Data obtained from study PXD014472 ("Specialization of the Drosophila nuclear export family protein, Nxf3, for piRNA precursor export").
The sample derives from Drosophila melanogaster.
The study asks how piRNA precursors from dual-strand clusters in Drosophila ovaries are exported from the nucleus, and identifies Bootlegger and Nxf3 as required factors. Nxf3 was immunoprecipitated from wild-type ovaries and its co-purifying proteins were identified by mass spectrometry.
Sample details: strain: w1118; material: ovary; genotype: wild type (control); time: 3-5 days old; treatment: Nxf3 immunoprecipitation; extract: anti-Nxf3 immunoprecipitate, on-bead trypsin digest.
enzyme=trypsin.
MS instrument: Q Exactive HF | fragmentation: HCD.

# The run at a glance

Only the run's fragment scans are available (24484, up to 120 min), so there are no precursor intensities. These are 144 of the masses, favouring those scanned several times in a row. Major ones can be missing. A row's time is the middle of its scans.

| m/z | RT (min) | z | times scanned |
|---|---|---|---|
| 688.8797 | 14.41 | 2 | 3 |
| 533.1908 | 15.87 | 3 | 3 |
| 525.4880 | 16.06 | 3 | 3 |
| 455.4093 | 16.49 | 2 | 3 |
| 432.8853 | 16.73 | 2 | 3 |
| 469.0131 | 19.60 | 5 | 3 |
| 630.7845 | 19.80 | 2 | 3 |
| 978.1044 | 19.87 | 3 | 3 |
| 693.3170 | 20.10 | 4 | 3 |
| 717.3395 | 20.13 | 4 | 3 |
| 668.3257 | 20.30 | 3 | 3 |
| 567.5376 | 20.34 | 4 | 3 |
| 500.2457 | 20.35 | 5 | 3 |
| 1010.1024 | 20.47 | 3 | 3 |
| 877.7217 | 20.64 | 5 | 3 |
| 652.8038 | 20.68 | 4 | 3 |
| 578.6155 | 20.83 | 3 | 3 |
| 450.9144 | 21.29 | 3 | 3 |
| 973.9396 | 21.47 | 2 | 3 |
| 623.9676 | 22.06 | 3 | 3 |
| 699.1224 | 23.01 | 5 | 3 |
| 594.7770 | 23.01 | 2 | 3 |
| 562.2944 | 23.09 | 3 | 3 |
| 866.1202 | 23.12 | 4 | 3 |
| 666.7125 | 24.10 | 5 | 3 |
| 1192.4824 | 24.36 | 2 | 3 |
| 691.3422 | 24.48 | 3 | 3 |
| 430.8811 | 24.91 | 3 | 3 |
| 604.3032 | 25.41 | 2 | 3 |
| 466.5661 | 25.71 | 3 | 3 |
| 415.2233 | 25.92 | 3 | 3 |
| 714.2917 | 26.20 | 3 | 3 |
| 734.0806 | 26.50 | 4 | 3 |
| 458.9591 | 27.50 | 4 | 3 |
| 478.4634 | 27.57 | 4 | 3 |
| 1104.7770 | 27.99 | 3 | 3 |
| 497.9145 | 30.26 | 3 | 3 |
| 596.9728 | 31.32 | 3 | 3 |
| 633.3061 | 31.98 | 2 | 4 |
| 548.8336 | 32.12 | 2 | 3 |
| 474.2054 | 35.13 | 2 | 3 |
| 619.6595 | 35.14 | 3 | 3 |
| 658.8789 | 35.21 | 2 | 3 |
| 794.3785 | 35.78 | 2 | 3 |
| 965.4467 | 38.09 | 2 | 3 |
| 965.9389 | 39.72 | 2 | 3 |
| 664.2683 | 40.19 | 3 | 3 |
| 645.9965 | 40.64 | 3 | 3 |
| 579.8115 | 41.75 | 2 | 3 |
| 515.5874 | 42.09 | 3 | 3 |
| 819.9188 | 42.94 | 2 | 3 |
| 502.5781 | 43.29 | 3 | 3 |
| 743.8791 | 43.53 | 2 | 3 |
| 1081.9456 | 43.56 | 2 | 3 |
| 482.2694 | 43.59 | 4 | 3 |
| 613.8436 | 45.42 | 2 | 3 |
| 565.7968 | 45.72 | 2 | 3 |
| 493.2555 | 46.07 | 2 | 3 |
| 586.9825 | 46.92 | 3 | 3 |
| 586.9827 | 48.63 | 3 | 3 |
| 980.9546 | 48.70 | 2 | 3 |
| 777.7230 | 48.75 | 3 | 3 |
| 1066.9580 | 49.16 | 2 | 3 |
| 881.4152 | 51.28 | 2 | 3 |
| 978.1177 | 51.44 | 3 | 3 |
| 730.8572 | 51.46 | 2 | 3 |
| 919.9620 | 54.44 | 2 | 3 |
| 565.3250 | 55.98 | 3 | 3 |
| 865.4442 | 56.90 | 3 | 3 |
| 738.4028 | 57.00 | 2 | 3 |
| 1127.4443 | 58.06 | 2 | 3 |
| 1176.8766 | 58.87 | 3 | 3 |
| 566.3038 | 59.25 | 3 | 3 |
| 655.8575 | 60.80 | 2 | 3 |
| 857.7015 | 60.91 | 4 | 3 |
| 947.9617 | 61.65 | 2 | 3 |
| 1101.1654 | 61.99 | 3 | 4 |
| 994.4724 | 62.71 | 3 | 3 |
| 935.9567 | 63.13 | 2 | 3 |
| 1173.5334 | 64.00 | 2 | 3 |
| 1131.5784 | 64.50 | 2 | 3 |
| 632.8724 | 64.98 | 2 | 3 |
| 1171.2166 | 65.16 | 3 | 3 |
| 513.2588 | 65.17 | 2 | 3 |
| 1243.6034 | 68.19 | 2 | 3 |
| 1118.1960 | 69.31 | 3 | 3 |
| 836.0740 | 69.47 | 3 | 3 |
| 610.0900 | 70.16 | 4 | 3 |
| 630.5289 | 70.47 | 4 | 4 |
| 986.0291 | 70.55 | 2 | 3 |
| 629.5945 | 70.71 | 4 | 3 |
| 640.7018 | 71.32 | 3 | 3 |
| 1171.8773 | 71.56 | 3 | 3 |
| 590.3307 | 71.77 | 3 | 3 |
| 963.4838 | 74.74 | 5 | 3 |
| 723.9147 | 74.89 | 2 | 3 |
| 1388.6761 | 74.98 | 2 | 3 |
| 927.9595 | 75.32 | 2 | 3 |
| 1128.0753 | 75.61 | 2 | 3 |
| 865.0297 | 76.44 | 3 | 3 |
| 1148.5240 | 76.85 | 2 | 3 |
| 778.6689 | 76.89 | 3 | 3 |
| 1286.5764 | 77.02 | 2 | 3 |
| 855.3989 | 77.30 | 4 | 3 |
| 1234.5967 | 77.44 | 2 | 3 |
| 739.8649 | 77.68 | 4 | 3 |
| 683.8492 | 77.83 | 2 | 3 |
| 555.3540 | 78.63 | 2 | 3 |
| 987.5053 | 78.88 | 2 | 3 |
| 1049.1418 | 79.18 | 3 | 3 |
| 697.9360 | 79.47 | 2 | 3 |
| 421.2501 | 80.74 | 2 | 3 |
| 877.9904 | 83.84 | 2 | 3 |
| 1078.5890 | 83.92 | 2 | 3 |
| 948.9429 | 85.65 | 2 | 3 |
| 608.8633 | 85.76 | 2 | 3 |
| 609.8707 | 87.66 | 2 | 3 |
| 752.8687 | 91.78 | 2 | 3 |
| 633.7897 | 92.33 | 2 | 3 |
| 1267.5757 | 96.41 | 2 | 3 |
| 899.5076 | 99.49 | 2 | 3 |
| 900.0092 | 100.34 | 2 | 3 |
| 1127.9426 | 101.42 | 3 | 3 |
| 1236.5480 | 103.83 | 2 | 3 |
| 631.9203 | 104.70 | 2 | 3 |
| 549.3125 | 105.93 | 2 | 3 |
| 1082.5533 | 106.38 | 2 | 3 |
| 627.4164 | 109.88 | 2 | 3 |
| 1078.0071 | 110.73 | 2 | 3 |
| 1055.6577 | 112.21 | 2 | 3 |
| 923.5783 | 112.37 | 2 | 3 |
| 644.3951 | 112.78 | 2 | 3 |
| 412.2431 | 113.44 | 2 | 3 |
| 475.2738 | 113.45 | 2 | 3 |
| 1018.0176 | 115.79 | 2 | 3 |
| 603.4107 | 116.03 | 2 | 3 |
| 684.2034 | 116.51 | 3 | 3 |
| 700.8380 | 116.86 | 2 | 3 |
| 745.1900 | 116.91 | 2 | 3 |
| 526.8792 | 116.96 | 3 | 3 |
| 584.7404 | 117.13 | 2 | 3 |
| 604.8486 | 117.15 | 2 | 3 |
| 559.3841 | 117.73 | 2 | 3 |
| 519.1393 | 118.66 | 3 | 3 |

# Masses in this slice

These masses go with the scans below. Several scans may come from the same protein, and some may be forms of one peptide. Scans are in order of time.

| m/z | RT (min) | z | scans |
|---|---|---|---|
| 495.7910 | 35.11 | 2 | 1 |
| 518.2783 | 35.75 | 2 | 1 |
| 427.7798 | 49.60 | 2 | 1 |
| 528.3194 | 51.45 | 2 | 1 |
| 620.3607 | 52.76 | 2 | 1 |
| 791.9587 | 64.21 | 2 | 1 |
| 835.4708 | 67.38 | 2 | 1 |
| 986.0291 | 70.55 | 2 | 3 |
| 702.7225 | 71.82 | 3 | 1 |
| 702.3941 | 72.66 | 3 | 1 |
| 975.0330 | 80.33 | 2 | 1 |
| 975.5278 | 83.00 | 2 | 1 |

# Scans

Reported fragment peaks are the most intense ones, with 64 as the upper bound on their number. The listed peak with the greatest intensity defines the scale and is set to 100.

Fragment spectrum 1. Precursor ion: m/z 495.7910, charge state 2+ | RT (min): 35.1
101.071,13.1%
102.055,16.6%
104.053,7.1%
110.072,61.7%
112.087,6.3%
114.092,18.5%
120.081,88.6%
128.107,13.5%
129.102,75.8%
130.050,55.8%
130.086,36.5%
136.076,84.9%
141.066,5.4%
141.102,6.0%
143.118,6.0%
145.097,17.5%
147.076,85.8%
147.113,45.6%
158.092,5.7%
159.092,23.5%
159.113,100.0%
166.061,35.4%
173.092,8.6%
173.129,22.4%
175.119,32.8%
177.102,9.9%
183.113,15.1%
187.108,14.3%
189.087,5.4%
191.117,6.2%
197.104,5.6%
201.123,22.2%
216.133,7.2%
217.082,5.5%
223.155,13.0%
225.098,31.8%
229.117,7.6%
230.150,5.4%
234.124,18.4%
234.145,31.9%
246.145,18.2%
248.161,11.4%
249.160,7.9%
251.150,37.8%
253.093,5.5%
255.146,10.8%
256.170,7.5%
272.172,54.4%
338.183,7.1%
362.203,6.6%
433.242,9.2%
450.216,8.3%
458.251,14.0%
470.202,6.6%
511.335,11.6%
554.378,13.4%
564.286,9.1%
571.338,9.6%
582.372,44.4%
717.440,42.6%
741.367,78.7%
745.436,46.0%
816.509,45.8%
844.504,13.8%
Marked peaks: y1 at 147.076, y2 at 246.145, b4 at 511.335, b4^2 at 256.170, b5 at 582.372, b6 at 745.436, b7 at 844.504, y1-NH3 at 130.050, y2-NH3 at 229.117, a5 at 554.378, a6 at 717.440, a7 at 816.509, Imm-Q at 101.071, Imm-R-NH3 at 112.087, Imm-Y at 136.076
Peptide candidates: {"RLIQAYVQ": 0.95}

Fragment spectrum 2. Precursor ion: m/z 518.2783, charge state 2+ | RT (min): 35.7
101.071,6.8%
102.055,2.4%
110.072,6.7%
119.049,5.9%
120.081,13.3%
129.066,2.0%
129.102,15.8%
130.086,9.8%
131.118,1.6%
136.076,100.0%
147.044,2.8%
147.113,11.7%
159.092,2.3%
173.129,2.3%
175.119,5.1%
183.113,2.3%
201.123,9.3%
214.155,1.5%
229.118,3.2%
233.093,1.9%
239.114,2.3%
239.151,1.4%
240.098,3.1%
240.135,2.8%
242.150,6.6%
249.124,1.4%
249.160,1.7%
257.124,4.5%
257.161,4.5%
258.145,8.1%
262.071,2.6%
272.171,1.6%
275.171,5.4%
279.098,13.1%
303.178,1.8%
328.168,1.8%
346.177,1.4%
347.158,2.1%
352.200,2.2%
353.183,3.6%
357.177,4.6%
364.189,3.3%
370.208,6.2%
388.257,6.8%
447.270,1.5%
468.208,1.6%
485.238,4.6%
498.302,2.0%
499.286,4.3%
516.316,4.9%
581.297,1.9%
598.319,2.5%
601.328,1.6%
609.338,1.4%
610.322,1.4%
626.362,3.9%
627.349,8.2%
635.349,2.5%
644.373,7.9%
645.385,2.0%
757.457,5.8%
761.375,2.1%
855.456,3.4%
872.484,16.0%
Marked peaks: y1 at 147.113, y2 at 275.171, y3 at 388.257, y4 at 516.316, y5 at 644.373, y6 at 757.457, y7 at 872.484, b2 at 279.098, y1-H2O at 129.102, y1-NH3 at 130.086, y2-H2O at 257.161, y2-NH3 at 258.145, y4-H2O at 498.302, y4-NH3 at 499.286, y5-NH3 at 627.349, y7-NH3 at 855.456, b2-NH3 at 262.071, a3 at 364.189, internal N(deam)L-CO at 201.123, internal LQ-CO at 214.155, internal N(deam)L at 229.118, internal LQ at 242.150, internal QQ at 257.124, internal N(deam)LQ at 357.177, internal LQQ at 370.208, internal N(deam)LQQ at 485.238, Imm-Q at 101.071, Imm-Y at 136.076
Peptide candidates: {"YN(deam)LQQLQK": 0.99}

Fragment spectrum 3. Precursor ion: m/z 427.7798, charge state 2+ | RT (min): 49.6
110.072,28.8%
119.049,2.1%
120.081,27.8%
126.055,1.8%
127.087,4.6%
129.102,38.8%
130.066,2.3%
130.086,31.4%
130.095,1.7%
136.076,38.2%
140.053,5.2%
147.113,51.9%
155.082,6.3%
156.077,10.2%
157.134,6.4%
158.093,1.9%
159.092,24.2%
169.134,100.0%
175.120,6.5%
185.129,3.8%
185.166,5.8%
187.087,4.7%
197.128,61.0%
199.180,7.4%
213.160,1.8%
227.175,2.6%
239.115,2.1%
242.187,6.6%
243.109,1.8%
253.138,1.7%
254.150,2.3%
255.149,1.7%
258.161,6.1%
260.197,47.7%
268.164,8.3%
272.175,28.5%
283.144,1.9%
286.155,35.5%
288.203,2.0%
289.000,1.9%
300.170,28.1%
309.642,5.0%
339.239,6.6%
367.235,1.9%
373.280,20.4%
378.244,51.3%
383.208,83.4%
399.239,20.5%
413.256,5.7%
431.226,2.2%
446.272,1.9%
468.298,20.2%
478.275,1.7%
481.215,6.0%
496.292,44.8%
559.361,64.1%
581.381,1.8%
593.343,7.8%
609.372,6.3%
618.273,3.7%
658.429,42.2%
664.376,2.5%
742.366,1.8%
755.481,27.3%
Marked peaks: y1 at 147.113, y2 at 260.197, y3 at 373.280, y4 at 559.361, y5 at 658.429, y6 at 755.481, y6^2 at 378.244, b2 at 197.128, y1-H2O at 129.102, y1-NH3 at 130.086, y2-H2O at 242.187, a2 at 169.134, internal II-CO at 199.180, internal II at 227.175, internal VW-CO at 258.161, internal WI-CO at 272.175, internal VW at 286.155, internal WI at 300.170, internal PVW at 383.208, internal VWI at 399.239, internal WII at 413.256, internal PVWI at 496.292, internal PVWII at 609.372, Imm-W at 159.092
Peptide candidates: {"VPVWIIK": 0.99}

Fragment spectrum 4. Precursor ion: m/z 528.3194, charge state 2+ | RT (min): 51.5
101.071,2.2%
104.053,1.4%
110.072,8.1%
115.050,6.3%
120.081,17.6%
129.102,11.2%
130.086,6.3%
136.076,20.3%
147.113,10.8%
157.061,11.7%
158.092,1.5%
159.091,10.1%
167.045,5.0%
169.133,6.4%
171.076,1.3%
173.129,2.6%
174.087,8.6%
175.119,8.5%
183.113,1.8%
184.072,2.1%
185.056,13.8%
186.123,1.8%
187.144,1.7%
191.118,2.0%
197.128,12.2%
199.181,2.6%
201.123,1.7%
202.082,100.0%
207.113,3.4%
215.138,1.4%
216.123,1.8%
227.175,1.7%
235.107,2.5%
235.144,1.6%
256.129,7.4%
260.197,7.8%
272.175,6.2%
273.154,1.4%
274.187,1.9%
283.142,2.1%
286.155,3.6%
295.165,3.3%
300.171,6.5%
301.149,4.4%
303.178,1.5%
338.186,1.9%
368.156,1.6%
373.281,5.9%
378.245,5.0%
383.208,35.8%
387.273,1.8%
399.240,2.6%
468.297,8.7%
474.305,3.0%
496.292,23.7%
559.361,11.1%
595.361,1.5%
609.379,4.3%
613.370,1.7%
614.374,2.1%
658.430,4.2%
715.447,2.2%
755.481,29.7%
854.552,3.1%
Compared with scan 3, this peptide measures about 201.08 Da heavier. The peaks in common include scan 3's y1, y2, y3, y4, y5, y6 and y6^2.
Marked peaks: y1 at 147.113, y2 at 260.197, y3 at 373.281, y4 at 559.361, y5 at 658.430, y6 at 755.481, y6^2 at 378.245, y7 at 854.552, b2 at 202.082, b3 at 301.149, y1-H2O at 129.102, y1-NH3 at 130.086, b2-H2O at 184.072, b2-NH3 at 185.056, b3-H2O at 283.142, a2 at 174.087, a3 at 273.154, internal VP-CO at 169.133, internal VP at 197.128, internal II-CO at 199.181, internal II at 227.175, internal WI-CO at 272.175, internal VW at 286.155, internal WI at 300.171, internal PVW at 383.208, internal VWI at 399.240, internal PVWI at 496.292, internal PVWII at 609.379, Imm-W at 159.091
Peptide candidates: {"SNVPVWIIK": 0.99}

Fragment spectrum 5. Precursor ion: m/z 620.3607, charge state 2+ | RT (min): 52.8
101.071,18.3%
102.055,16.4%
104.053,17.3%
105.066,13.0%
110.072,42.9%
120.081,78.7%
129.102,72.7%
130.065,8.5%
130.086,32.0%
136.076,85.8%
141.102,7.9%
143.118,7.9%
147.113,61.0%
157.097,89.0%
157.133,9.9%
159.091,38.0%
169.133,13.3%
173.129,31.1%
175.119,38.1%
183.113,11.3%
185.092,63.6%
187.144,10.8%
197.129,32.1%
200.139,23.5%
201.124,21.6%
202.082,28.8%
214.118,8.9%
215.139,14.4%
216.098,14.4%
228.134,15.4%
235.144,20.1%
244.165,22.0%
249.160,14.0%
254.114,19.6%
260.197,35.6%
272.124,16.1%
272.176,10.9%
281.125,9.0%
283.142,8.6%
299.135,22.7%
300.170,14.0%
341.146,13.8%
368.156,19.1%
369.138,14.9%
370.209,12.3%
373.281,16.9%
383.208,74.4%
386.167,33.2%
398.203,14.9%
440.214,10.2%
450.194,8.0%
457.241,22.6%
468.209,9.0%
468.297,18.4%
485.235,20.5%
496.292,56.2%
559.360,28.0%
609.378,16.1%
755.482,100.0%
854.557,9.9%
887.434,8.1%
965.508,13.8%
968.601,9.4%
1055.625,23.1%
Against scan 4, the neutral mass is about 184.08 Da heavier. The peaks in common include scan 4's y1, y2, y3, y4, y6 and y7. Moved by the same mass: scan 4's b2 to 386.167 (b4 here), b3 to 485.235 (b5 here).
Marked peaks: y1 at 147.113, y2 at 260.197, y3 at 373.281, y4 at 559.360, y6 at 755.482, y7 at 854.557, y8 at 968.601, y9 at 1055.625, b2 at 185.092, b3 at 272.124, b4 at 386.167, b5 at 485.235, y1-H2O at 129.102, y1-NH3 at 130.086, b3-H2O at 254.114, b4-H2O at 368.156, b4-NH3 at 369.138, b5-NH3 at 468.209, a2 at 157.097, a5 at 457.241, internal PSN-H2O at 281.125, internal PSN at 299.135, internal PVW at 383.208, internal PSNV at 398.203, internal PVWI at 496.292, internal PVWII at 609.378, Imm-W at 159.091
Peptide candidates: {"SPSNVPVWIIK": 0.99}

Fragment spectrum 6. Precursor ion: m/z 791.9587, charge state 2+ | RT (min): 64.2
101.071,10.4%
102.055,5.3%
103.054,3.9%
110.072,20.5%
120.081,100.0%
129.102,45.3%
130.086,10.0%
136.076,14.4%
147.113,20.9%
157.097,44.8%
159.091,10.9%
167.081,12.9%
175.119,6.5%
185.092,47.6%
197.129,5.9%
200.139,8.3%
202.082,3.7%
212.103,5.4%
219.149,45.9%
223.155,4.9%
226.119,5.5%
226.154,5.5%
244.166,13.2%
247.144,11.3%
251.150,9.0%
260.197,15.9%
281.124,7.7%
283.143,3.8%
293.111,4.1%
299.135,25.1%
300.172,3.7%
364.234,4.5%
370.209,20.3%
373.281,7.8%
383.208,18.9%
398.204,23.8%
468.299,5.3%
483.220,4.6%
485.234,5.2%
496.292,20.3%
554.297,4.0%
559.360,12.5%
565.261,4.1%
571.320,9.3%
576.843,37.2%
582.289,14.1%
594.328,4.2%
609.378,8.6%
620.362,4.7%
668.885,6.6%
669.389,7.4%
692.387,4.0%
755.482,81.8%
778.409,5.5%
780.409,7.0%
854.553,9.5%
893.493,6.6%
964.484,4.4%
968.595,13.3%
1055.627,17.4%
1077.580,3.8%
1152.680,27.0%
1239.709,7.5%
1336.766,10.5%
Relative to scan 5, this peptide measures about 343.20 Da heavier. Shared peaks include scan 5's y1, y2, y3, y4, y6, y7, y8 and y9.
Marked peaks: y1 at 147.113, y2 at 260.197, y3 at 373.281, y4 at 559.360, y6 at 755.482, y7 at 854.553, y8 at 968.595, y9 at 1055.627, y10 at 1152.680, y10^2 at 576.843, y11 at 1239.709, y11^2 at 620.362, y12 at 1336.766, y12^2 at 668.885, b2 at 247.144, y1-H2O at 129.102, y1-NH3 at 130.086, a2 at 219.149, internal PS-CO at 157.097, internal PS-H2O at 167.081, internal PS at 185.092, internal VP at 197.129, internal SN at 202.082, internal PSN-H2O at 281.124, internal PSN at 299.135, internal WI at 300.172, internal PVW at 383.208, internal PSNV at 398.204, internal PSPSN at 483.220, internal PVWI at 496.292, internal PSPSNV at 582.289, internal PSNVPV at 594.328, internal PVWII at 609.378, Imm-F at 120.081, Imm-W at 159.091, y12^2 13C at 669.389
Peptide candidates: {"FVPSPSNVPVWIIK": 0.99}

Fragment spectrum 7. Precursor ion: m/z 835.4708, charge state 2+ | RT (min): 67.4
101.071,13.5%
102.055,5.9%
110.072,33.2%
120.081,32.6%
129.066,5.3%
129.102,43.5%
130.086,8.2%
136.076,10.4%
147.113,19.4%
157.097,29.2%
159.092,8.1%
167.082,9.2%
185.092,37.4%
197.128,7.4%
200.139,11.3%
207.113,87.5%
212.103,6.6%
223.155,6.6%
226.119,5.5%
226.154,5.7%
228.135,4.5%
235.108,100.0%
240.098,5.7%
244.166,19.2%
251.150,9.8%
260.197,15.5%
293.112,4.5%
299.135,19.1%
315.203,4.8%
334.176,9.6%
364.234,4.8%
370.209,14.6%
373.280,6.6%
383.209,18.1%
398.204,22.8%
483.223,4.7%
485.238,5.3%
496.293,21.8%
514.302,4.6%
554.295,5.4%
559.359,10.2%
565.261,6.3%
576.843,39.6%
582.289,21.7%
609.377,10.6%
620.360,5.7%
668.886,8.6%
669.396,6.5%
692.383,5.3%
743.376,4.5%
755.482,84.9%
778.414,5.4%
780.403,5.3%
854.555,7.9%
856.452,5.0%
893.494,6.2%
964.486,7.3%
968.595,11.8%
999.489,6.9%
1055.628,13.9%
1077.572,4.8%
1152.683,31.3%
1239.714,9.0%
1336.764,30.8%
Compared with scan 6, this peptide measures about 87.02 Da heavier. Recurring here: scan 6's y8, y9, y10, y10^2, y11, y11^2, y12 and y12^2. Shifted by that mass: scan 6's b2 to 334.176 (b3 here).
Marked peaks: y1 at 147.113, y2 at 260.197, y3 at 373.280, y4 at 559.359, y6 at 755.482, y7 at 854.555, y8 at 968.595, y9 at 1055.628, y10 at 1152.683, y10^2 at 576.843, y11 at 1239.714, y11^2 at 620.360, y12 at 1336.764, y12^2 at 668.886, b2 at 235.108, b3 at 334.176, y1-H2O at 129.102, y1-NH3 at 130.086, a2 at 207.113, internal PS-CO at 157.097, internal PS-H2O at 167.082, internal PS at 185.092, internal VP at 197.128, internal PSN at 299.135, internal PVW at 383.209, internal PSNV at 398.204, internal PSPSN at 483.223, internal PVWI at 496.293, internal PSPSNV at 582.289, internal PVWII at 609.377, Imm-F at 120.081, Imm-W at 159.092
Peptide candidates: {"SFVPSPSNVPVWIIK": 0.99}

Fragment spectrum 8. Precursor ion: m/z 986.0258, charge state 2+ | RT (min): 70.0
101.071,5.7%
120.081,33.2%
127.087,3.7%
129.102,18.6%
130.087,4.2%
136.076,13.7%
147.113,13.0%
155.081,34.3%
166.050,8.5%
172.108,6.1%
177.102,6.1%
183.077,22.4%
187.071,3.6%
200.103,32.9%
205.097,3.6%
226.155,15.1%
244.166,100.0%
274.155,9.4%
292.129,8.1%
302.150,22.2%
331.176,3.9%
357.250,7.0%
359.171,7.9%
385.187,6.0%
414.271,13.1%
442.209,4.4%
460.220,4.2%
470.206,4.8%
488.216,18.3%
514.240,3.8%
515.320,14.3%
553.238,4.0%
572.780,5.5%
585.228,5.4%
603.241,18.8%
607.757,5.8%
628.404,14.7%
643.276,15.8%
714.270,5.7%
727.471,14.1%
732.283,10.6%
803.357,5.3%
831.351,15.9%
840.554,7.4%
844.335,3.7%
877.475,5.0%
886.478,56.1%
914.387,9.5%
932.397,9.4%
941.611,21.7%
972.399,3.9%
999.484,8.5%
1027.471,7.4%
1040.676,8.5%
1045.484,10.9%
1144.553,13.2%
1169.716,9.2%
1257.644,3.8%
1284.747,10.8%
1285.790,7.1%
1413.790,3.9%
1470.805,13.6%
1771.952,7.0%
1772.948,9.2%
Marked peaks: y1 at 147.113, y2 at 244.166, y3 at 357.250, y4 at 414.271, y5 at 515.320, y6 at 628.404, y7 at 727.471, y8 at 840.554, y9 at 941.611, y10 at 1040.676, y11 at 1169.716, y12 at 1284.747, y13 at 1413.790, y14 at 1470.805, y17 at 1771.952, y17^2 at 886.478, b2 at 200.103, y1-H2O at 129.102, y1-NH3 at 130.087, y2-H2O at 226.155, y17-H2O^2 at 877.475, b2-NH3 at 183.077, a2 at 172.108, internal PG-CO at 127.087, internal PG at 155.081, internal GF-CO at 177.102, internal GE at 187.071, internal GF at 205.097, internal PGF at 302.150, internal PGFG at 359.171, internal PGFGE at 488.216, internal PGFGED at 603.241, Imm-Q at 101.071, Imm-F at 120.081, y17 13C at 1772.948
Peptide candidates: {"AQPGFGEDEVTIVLTGLPK": 0.99}

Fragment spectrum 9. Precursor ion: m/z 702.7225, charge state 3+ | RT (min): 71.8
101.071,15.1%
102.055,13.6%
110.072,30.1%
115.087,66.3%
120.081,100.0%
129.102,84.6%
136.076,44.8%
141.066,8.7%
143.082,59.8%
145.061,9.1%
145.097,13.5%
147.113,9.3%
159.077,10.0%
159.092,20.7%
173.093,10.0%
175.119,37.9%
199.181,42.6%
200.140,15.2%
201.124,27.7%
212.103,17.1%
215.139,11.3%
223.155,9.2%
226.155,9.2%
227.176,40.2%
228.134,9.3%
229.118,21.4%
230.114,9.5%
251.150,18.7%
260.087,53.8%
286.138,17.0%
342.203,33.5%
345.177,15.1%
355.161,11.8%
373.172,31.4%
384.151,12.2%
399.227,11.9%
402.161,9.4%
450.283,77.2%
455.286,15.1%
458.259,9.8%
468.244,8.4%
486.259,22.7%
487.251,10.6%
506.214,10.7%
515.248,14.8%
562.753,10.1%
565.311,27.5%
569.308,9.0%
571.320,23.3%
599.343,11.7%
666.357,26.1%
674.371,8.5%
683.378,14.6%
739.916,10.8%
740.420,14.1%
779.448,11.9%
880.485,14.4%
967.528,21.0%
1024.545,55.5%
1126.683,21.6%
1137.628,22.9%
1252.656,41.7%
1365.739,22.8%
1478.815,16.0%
Marked peaks: y1 at 175.119, y3 at 450.283, y4 at 565.311, y5 at 666.357, y6 at 779.448, y7 at 880.485, y8 at 967.528, y9 at 1024.545, y10 at 1137.628, y11 at 1252.656, y12 at 1365.739, y12^2 at 683.378, y13 at 1478.815, y13^2 at 739.916, b2 at 143.082, b3 at 230.114, b5 at 402.161, b6 at 515.248, y12-H2O^2 at 674.371, b3-H2O at 212.103, b5-H2O at 384.151, a2 at 115.087, a6 at 487.251, internal AS-H2O at 141.066, internal SG at 145.061, internal AS at 159.077, internal LI-CO at 199.181, internal DL-CO at 201.124, internal TL at 215.139, internal LI at 227.176, internal DL at 229.118, internal SGD at 260.087, internal GDL at 286.138, internal DLI at 342.203, internal SGDL at 373.172, internal GDLI at 399.227, internal DLII at 455.286, Imm-F at 120.081, y13^2 13C at 740.420
Peptide candidates: {"AASGDLIIIDLGSTLTN(deam)FKR": 0.99}

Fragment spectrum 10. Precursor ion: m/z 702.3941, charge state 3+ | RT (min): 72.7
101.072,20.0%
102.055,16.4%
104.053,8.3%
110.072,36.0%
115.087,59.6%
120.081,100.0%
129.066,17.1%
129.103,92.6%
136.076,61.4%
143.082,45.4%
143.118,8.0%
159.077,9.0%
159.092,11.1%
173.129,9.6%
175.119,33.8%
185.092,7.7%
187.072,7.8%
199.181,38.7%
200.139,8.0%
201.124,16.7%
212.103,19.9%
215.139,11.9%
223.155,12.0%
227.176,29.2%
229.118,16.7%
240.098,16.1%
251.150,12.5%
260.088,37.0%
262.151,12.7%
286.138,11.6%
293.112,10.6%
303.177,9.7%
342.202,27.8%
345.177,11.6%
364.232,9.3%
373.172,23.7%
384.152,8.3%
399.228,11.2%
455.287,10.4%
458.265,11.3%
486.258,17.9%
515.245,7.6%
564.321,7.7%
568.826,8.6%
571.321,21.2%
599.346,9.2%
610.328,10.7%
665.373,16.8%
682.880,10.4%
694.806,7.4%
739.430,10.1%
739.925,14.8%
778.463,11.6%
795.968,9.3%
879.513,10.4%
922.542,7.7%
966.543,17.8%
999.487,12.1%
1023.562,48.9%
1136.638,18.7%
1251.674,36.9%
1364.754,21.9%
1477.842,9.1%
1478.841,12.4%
Compared with scan 9, this peptide measures about 0.99 Da lighter. The peaks in common include that scan's b2, b6 and y1. Moved by the same mass: scan 9's y4 to 564.321, y5 to 665.373, y6 to 778.463, y7 to 879.513, y8 to 966.543.
Marked peaks: y1 at 175.119, y4 at 564.321, y5 at 665.373, y6 at 778.463, y7 at 879.513, y8 at 966.543, y9 at 1023.562, y10 at 1136.638, y10^2 at 568.826, y11 at 1251.674, y12 at 1364.754, y12^2 at 682.880, y13 at 1477.842, y13^2 at 739.430, y14^2 at 795.968, b2 at 143.082, b6 at 515.245, b3-H2O at 212.103, b5-H2O at 384.152, b7-H2O at 610.328, a2 at 115.087, internal AS at 159.077, internal LI-CO at 199.181, internal DL-CO at 201.124, internal TL at 215.139, internal LI at 227.176, internal DL at 229.118, internal SGD at 260.088, internal GDL at 286.138, internal DLI at 342.202, internal SGDL at 373.172, internal DLII at 455.287, Imm-F at 120.081, y13^2 13C at 739.925, y13 13C at 1478.841
Peptide candidates: {"AASGDLIIIDLGSTLTNFKR": 0.99}

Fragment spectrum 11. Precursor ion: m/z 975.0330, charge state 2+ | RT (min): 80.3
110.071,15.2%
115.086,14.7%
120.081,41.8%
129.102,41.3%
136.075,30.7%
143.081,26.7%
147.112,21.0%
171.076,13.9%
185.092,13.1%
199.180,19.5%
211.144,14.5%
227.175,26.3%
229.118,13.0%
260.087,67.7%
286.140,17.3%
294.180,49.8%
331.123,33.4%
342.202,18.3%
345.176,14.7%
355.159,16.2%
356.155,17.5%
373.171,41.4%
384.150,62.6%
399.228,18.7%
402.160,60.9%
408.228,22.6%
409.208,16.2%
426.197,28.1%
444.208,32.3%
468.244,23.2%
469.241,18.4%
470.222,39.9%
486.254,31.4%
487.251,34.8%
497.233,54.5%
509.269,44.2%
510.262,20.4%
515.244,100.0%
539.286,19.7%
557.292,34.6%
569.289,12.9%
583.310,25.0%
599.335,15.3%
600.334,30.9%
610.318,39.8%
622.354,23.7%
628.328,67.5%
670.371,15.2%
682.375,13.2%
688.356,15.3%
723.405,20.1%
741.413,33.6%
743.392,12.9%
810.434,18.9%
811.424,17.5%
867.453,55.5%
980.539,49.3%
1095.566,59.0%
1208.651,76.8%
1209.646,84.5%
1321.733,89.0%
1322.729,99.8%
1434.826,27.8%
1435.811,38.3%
Compared with scan 10, this peptide measures about 156.11 Da lighter. Shared peaks include that scan's b2 and b6. Moved by the same mass: scan 10's y5 to 509.269 (y4 here), y6 to 622.354 (y5 here), y7 to 723.405 (y6 here), y8 to 810.434 (y7 here), y9 to 867.453 (y8 here).
Marked peaks: y1 at 147.112, y2 at 294.180, y3 at 408.228, y4 at 509.269, y5 at 622.354, y6 at 723.405, y7 at 810.434, y8 at 867.453, y9 at 980.539, y10 at 1095.566, y11 at 1208.651, y12 at 1321.733, y13 at 1434.826, b2 at 143.081, b5 at 402.160, b6 at 515.244, b7 at 628.328, b8 at 741.413, y1-H2O at 129.102, y10-H2O^2 at 539.286, b5-H2O at 384.150, b6-H2O at 497.233, b7-H2O at 610.318, a2 at 115.086, a6 at 487.251, a7 at 600.334, internal LI-CO at 199.180, internal LI at 227.175, internal DL at 229.118, internal SGD at 260.087, internal GDL at 286.140, internal ASGD at 331.123, internal DLI at 342.202, internal SGDL at 373.171, Imm-F at 120.081, y11 13C at 1209.646, y12 13C at 1322.729
Peptide candidates: {"AASGDLIIIDLGSTLTNFK": 0.99}

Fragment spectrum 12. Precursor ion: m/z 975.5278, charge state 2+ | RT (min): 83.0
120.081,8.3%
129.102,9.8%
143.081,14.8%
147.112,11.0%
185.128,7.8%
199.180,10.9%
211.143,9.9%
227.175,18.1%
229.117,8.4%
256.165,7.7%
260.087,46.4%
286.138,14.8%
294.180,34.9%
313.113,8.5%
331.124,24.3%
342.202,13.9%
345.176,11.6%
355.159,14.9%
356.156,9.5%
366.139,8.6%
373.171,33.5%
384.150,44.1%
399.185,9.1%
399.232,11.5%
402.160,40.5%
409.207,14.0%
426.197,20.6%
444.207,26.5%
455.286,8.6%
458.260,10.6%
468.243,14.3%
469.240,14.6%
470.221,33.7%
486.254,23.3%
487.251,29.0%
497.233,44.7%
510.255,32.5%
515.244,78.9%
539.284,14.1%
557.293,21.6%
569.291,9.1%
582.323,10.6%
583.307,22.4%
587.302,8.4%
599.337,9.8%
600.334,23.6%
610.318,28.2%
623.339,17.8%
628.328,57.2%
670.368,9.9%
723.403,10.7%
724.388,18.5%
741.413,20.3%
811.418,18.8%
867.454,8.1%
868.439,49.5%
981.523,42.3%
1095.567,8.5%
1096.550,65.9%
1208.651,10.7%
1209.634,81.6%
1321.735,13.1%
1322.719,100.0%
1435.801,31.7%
Against scan 11, this peptide measures about 0.99 Da heavier. Recurring here: that scan's b2, b5, b6, b7, b8, y1 and y2. Shifted by that mass: that scan's y3 to 409.207, y4 to 510.255, y5 to 623.339, y6 to 724.388, y7 to 811.418.
Marked peaks: y1 at 147.112, y2 at 294.180, y3 at 409.207, y4 at 510.255, y5 at 623.339, y6 at 724.388, y7 at 811.418, y8 at 868.439, y9 at 981.523, y10 at 1096.550, y11 at 1209.634, y12 at 1322.719, y13 at 1435.801, b2 at 143.081, b5 at 402.160, b6 at 515.244, b7 at 628.328, b8 at 741.413, y1-H2O at 129.102, b5-H2O at 384.150, b6-H2O at 497.233, b7-H2O at 610.318, b8-H2O at 723.403, b13-H2O at 1208.651, a6 at 487.251, a7 at 600.334, internal LI-CO at 199.180, internal LI at 227.175, internal DL at 229.117, internal SGD at 260.087, internal GDL at 286.138, internal ASGD at 331.124, internal DLI at 342.202, internal SGDL at 373.171, internal DLII at 455.286, Imm-F at 120.081
Peptide candidates: {"AASGDLIIIDLGSTLTN(deam)FK": 0.99}

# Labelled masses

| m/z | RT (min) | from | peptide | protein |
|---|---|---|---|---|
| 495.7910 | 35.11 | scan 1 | RLIQAYVQ | Yp3 |
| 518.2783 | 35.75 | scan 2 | YN(deam)LQQLQK | Yp3 |
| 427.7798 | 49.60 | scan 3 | VPVWIIK | Yp3 |
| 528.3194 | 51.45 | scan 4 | SNVPVWIIK | Yp3 |
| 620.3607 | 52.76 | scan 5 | SPSNVPVWIIK | Yp3 |
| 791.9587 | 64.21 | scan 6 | FVPSPSNVPVWIIK | Yp3 |
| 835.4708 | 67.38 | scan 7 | SFVPSPSNVPVWIIK | Yp3 |
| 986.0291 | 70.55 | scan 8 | AQPGFGEDEVTIVLTGLPK | Yp3 |
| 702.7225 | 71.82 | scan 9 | AASGDLIIIDLGSTLTN(deam)FKR | Yp3 |
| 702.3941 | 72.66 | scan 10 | AASGDLIIIDLGSTLTNFKR | Yp3 |
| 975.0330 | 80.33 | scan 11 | AASGDLIIIDLGSTLTNFK | Yp3 |
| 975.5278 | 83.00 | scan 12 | AASGDLIIIDLGSTLTN(deam)FK | Yp3 |

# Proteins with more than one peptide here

- Scans 1, 2, 3, 4, 5, 6, 7, 8, 9, 10, 11 and 12: 10 peptides of Vitellogenin-3 (Yp3, P06607). These scans cover residues 81-95, 114-132, 143-150, 152-159 and 190-209 of its 420 residues.